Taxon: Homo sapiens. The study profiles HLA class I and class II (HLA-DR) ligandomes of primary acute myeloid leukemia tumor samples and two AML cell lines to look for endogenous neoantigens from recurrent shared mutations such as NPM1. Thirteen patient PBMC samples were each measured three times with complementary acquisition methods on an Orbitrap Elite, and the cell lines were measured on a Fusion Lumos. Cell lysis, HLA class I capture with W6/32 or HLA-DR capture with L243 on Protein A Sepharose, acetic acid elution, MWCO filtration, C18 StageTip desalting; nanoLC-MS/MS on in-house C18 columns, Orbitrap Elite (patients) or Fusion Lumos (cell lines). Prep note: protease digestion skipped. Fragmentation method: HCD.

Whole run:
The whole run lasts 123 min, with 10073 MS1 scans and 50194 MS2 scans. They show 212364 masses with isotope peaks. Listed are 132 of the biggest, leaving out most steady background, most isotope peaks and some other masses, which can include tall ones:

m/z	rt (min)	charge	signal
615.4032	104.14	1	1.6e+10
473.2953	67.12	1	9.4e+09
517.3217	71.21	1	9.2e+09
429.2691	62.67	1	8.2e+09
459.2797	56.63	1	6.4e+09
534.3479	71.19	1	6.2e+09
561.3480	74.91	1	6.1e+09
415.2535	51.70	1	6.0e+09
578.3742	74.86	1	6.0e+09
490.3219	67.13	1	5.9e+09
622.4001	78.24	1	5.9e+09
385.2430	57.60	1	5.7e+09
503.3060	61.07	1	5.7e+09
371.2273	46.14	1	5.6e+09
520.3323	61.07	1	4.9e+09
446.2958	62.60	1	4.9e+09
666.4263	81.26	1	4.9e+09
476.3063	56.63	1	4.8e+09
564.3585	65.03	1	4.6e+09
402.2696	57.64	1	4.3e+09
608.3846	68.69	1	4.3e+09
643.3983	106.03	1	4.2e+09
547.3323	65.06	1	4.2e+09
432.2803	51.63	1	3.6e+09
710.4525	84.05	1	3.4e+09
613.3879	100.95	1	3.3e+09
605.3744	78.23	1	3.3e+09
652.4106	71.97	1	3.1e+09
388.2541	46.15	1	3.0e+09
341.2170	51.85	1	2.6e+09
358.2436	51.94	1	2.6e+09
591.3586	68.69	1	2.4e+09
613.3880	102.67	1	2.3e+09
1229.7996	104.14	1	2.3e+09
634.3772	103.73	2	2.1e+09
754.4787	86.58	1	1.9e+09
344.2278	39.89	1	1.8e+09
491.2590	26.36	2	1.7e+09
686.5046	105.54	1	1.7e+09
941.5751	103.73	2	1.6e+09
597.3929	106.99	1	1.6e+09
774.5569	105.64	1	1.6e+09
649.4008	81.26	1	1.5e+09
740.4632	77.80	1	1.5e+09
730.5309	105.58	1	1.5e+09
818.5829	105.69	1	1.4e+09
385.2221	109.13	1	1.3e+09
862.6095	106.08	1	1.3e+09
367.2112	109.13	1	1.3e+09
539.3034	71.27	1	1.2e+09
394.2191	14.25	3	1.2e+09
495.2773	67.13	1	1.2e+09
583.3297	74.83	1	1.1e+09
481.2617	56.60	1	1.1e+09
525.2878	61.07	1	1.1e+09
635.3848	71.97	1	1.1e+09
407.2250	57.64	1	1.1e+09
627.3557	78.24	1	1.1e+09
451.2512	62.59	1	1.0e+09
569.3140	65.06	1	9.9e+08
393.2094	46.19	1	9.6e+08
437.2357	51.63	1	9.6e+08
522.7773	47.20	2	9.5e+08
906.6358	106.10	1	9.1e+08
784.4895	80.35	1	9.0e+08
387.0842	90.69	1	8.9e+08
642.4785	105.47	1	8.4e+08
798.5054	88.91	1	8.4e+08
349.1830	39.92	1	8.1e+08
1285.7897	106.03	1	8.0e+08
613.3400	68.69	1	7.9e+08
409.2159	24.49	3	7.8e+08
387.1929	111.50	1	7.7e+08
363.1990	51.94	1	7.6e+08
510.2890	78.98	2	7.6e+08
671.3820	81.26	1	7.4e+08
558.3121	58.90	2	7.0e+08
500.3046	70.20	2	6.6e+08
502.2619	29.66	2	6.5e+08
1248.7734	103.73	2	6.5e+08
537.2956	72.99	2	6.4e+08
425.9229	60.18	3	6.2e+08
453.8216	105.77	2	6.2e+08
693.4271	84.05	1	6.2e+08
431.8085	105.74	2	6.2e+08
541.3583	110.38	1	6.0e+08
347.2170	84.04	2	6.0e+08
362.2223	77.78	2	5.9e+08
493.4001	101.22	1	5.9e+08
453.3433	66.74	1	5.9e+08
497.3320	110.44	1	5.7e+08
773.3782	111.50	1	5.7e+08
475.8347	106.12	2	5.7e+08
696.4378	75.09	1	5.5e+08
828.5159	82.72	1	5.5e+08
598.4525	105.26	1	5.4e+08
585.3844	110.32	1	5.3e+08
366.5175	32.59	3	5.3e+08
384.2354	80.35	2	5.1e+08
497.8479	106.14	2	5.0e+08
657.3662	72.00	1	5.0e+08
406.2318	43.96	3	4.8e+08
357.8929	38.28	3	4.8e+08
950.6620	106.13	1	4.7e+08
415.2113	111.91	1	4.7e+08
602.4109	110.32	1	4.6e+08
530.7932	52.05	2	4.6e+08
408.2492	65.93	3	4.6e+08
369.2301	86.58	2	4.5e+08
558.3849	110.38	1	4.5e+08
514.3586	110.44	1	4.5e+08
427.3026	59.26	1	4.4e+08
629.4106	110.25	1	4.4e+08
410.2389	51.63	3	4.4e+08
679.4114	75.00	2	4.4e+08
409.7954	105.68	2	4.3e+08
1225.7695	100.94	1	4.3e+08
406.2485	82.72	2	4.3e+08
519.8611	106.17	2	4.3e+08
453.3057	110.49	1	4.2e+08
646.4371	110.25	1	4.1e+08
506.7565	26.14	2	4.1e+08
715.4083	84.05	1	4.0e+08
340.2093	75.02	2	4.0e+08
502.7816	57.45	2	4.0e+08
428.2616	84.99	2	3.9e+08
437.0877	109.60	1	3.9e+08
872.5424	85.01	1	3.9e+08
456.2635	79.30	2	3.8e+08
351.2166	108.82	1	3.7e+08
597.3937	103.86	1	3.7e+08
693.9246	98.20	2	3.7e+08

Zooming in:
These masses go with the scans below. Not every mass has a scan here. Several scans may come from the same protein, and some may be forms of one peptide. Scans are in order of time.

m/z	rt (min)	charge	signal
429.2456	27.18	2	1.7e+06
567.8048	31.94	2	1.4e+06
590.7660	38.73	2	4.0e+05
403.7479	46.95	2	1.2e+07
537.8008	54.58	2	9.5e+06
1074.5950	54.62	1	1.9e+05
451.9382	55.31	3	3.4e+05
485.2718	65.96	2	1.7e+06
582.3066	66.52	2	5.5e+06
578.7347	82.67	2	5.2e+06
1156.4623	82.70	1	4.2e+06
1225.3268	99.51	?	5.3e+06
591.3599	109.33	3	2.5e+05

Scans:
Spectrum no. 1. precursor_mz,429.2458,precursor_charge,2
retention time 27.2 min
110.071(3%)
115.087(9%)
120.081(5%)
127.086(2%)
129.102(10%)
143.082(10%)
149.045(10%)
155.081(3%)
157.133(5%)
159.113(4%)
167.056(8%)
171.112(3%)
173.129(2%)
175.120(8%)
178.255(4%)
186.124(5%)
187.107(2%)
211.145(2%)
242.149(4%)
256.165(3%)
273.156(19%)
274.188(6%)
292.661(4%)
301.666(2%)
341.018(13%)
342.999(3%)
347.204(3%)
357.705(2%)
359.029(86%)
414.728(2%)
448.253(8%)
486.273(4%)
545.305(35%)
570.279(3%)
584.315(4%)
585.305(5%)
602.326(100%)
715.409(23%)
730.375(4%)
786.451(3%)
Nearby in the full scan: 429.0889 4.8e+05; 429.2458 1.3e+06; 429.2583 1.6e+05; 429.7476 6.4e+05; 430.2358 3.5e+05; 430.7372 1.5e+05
Likeliest peptide: AAIGPTTAR - 0.99
Source protein: Uroporphyrinogen-III synthase (Mgu, P10746)
Peak assignments:
  115.087 a2+
  127.086 GP-CO internal
  143.082 b2+
  155.081 GP internal
  171.112 IG internal
  175.120 y1+
  242.149 AIG internal
  256.165 b3+
  273.156 y5++
  292.661 y6-H2O++
  301.666 y6++
  347.204 y3+
  448.253 y4+
  545.305 y5+
  584.315 y6-H2O+
  585.305 y6-NH3+
  602.326 y6+
  715.409 y7+
  786.451 y8+

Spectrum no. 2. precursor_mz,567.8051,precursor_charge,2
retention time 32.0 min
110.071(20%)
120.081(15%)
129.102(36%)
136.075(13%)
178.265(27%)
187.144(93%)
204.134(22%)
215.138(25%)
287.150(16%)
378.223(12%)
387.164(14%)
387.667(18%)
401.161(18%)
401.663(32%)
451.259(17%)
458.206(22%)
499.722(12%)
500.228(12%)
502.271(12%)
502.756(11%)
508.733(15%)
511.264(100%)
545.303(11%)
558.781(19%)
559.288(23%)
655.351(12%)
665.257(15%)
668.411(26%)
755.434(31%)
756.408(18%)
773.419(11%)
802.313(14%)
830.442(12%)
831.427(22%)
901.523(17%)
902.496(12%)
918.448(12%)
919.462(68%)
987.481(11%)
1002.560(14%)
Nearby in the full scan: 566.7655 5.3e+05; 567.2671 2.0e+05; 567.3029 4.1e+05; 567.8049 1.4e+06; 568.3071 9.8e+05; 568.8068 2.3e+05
Likeliest peptide: unassigned

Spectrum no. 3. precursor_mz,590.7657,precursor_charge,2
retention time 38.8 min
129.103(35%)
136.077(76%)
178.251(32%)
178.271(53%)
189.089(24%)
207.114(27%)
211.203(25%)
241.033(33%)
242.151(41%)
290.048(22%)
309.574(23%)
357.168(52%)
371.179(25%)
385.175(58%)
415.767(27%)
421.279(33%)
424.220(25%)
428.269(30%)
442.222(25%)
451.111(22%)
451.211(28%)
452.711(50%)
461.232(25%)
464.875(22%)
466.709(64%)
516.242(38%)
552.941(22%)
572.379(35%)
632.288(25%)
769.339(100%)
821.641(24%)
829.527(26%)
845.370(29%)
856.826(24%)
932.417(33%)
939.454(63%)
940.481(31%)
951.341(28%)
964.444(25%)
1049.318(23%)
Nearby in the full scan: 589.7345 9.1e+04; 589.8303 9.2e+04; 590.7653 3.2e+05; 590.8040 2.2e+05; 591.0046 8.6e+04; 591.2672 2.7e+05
Likeliest peptide: SEMQRHYVM - 0.95
Source protein: TLE family member 5 (TLE5, Q08117)
Peak assignments:
  136.077 Imm-Y
  189.089 a2+
  385.175 b6++
  466.709 b7++
  516.242 b8++
  632.288 b5+
  769.339 b6+
  932.417 b7+
  964.444 y7+

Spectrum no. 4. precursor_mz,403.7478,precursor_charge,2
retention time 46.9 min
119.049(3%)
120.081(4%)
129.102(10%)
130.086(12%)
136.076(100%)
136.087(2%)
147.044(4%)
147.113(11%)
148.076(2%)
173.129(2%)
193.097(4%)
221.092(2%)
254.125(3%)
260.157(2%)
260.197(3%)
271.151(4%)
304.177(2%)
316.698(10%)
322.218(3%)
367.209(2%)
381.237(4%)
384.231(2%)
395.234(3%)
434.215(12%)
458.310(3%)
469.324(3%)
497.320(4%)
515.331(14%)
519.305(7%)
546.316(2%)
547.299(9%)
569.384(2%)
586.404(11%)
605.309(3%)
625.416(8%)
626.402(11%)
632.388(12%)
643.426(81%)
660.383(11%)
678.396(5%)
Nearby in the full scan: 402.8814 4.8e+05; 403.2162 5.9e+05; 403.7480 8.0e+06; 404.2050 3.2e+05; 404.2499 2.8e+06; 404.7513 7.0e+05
Likeliest peptide: YRGGLLK - 0.60
Peak assignments:
  129.102 y1-H2O+
  130.086 y1-NH3+
  136.076 Imm-Y
  147.113 y1+
  260.197 y2+
  271.151 RGG internal
  322.218 y6++
  395.234 prec-NH3++
  434.215 b4+
  519.305 a5+
  547.299 b5+
  626.402 y6-NH3+
  632.388 a6+
  643.426 y6+
  660.383 b6+

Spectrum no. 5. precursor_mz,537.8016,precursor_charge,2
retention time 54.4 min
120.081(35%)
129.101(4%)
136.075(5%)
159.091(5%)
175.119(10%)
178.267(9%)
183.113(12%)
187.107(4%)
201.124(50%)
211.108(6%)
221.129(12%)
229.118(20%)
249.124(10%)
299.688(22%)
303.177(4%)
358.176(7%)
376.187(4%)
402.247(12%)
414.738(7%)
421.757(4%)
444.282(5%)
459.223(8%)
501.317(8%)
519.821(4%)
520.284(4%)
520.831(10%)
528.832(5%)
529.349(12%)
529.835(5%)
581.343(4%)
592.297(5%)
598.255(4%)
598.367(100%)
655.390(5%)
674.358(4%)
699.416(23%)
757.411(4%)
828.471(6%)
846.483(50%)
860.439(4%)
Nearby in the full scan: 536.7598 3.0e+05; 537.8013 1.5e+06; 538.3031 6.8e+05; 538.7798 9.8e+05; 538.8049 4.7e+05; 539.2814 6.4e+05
Likeliest peptide: EVFTPVVQR - 0.99
Source protein: C-Maf-inducing protein (CMIP, Q8IY22)
Peak assignments:
  120.081 Imm-F
  175.119 y1+
  201.124 a2+
  211.108 b2-H2O+
  221.129 FT-CO internal
  229.118 b2+
  249.124 FT internal
  299.688 y5++
  303.177 y2+
  358.176 b3-H2O+
  376.187 b3+
  402.247 y3+
  414.738 y7-H2O++
  459.223 b4-H2O+
  501.317 y4+
  581.343 y5-NH3+
  598.367 y5+
  699.416 y6+
  828.471 y7-H2O+
  846.483 y7+

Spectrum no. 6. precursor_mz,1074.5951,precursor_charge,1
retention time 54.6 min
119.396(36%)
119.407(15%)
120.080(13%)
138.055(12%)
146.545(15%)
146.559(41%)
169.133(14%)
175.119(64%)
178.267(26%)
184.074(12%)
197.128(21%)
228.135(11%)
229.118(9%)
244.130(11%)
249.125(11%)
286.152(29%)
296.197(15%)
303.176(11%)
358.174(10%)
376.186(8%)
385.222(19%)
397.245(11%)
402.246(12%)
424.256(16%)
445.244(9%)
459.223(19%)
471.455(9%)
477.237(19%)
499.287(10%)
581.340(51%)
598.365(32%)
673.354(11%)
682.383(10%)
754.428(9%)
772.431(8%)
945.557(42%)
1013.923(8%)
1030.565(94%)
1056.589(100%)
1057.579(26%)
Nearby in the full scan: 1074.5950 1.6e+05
Same neutral mass as scan 5, at another charge and at about the same time. The peaks in common include scan 5's b2+, b3+, y1+, y2+, y3+ and y5+.
Likeliest peptide: EVFTPVVQR - 0.99
Source protein: C-Maf-inducing protein (CMIP, Q8IY22)
Peak assignments:
  120.080 Imm-F
  169.133 PV-CO internal
  175.119 y1+
  197.128 PV internal
  228.135 VQ internal
  229.118 b2+
  249.125 FT internal
  296.197 PVV internal
  303.176 y2+
  376.186 b3+
  397.245 TPVV internal
  402.246 y3+
  424.256 PVVQ internal
  445.244 VFTP internal
  459.223 b4-H2O+
  477.237 b4+
  581.340 y5-NH3+
  598.365 y5+
  673.354 b6+
  682.383 y6-NH3+
  772.431 b7+
  945.557 y8+
  1056.589 prec-H2O+
  1057.579 prec-NH3+

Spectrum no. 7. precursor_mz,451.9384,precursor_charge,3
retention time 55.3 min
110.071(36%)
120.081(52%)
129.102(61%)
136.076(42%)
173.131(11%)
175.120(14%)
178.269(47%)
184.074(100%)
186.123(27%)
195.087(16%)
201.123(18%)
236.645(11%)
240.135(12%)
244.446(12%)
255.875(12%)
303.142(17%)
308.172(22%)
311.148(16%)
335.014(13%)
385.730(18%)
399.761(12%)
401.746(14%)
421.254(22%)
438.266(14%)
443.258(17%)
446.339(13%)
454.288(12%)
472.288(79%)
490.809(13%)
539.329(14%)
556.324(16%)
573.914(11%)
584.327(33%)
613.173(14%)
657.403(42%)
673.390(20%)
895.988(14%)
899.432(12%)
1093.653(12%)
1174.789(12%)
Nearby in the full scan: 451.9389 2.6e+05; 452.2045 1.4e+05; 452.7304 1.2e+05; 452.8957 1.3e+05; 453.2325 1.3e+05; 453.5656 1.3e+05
Likeliest peptide: HGIIYIGKPSLR - 0.98
Source protein: Calcium uptake protein 2, mitochondrial (MICU2, Q8IYU8)
Peak assignments:
  110.071 Imm-H
  136.076 Imm-Y
  175.120 y1+
  195.087 b2+
  236.645 y4++
  308.172 b3+
  421.254 b4+
  472.288 y4+
  556.324 a5+
  584.327 b5+
  657.403 y6+

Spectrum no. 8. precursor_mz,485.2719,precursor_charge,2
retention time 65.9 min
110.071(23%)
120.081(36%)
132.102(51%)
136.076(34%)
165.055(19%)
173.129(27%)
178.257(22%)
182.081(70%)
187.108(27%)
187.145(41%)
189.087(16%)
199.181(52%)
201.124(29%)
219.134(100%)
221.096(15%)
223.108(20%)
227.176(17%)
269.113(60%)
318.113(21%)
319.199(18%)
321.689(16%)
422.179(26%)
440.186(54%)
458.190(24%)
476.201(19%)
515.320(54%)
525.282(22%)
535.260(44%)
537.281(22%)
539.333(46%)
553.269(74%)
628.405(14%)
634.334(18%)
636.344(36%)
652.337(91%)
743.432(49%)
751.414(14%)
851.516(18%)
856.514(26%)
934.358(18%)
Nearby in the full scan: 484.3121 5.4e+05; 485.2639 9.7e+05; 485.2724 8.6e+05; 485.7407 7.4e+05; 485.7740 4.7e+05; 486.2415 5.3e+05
Likeliest peptide: HSNTIVVSL - 0.99
Source protein: Syntaxin-5 (STX5, Q13190)
Peak assignments:
  110.071 Imm-H
  132.102 y1+
  201.124 y2-H2O+
  219.134 y2+
  422.179 b4-H2O+
  440.186 b4+
  535.260 b5-H2O+
  553.269 b5+
  634.334 b6-H2O+
  652.337 b6+
  751.414 b7+

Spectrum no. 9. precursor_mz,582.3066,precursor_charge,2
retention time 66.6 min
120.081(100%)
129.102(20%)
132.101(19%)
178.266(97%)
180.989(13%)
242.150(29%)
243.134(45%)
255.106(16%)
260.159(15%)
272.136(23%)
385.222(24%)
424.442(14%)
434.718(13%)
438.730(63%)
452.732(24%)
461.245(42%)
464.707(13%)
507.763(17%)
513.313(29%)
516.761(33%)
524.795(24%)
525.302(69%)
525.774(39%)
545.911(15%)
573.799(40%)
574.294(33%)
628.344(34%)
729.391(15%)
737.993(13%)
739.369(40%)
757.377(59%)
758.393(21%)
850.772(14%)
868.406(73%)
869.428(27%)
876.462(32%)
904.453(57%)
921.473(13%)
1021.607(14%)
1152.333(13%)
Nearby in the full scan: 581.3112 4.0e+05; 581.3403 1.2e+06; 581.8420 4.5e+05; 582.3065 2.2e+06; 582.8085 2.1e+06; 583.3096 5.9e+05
Likeliest peptide: DRIKDEFQL - 0.99
Source protein: TLE family member 5 (TLE5, Q08117)
Peak assignments:
  120.081 Imm-F
  132.101 y1+
  242.150 y2-H2O+
  243.134 y2-NH3+
  255.106 b2-NH3+
  260.159 y2+
  272.136 b2+
  385.222 b3+
  452.732 b7++
  507.763 b8-H2O++
  513.313 b4+
  516.761 b8++
  524.795 y8++
  573.799 prec-NH3++
  628.344 b5+
  729.391 a6+
  739.369 b6-H2O+
  757.377 b6+
  876.462 a7+
  904.453 b7+

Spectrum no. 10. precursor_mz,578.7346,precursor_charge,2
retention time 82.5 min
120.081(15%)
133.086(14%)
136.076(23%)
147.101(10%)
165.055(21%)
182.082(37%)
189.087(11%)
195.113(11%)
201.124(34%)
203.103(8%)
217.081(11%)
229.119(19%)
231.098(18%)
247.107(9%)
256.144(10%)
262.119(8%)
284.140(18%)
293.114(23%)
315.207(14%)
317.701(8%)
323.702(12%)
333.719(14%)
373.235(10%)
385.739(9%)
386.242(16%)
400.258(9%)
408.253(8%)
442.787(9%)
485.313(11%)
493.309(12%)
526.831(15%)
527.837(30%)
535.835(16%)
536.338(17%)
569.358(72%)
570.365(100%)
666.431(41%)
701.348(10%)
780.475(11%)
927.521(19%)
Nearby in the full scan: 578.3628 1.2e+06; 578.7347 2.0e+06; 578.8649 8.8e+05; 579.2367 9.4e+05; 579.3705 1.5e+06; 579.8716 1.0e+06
Likeliest peptide: SENPWMTEY - 0.90
Source protein: Centriole, cilia and spindle-associated protein (CCSAP, Q6IQ19)
Peak assignments:
  136.076 Imm-Y
  182.082 y1+
  189.087 a2+
  217.081 b2+
  293.114 y2-H2O+

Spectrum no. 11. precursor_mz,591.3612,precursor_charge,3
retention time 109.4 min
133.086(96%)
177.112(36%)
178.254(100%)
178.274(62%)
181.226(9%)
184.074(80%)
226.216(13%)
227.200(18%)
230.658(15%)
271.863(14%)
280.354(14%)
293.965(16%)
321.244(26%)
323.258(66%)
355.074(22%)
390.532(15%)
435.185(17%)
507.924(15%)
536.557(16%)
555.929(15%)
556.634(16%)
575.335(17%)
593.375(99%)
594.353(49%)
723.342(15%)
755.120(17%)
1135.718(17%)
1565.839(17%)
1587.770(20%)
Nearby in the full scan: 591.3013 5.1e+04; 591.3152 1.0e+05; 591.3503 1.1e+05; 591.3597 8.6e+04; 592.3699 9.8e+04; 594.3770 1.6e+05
Likeliest peptide: not identified

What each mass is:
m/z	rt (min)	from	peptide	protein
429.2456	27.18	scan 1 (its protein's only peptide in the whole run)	AAIGPTTAR	Mgu (rests on one peptide)
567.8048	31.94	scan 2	unassigned	-
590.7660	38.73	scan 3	SEMQRHYVM	TLE5
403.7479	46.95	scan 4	YRGGLLK (uncertain)	-
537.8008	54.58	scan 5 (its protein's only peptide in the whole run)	EVFTPVVQR	CMIP (rests on one peptide)
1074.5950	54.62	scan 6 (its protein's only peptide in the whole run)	EVFTPVVQR	CMIP (rests on one peptide)
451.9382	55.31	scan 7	HGIIYIGKPSLR	MICU2
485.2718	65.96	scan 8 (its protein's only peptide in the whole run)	HSNTIVVSL	STX5 (rests on one peptide)
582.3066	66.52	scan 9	DRIKDEFQL	TLE5
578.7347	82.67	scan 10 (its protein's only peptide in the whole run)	SENPWMTEY	CCSAP (rests on one peptide)
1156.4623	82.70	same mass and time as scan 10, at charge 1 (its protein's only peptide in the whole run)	SENPWMTEY	CCSAP (rests on one peptide)
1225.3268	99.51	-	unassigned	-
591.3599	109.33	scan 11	unassigned	-

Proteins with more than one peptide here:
- Scans 3 and 9: 2 peptides of TLE family member 5 (TLE5, Q08117). These scans cover residues 27-35 and 55-63 of its 197 residues.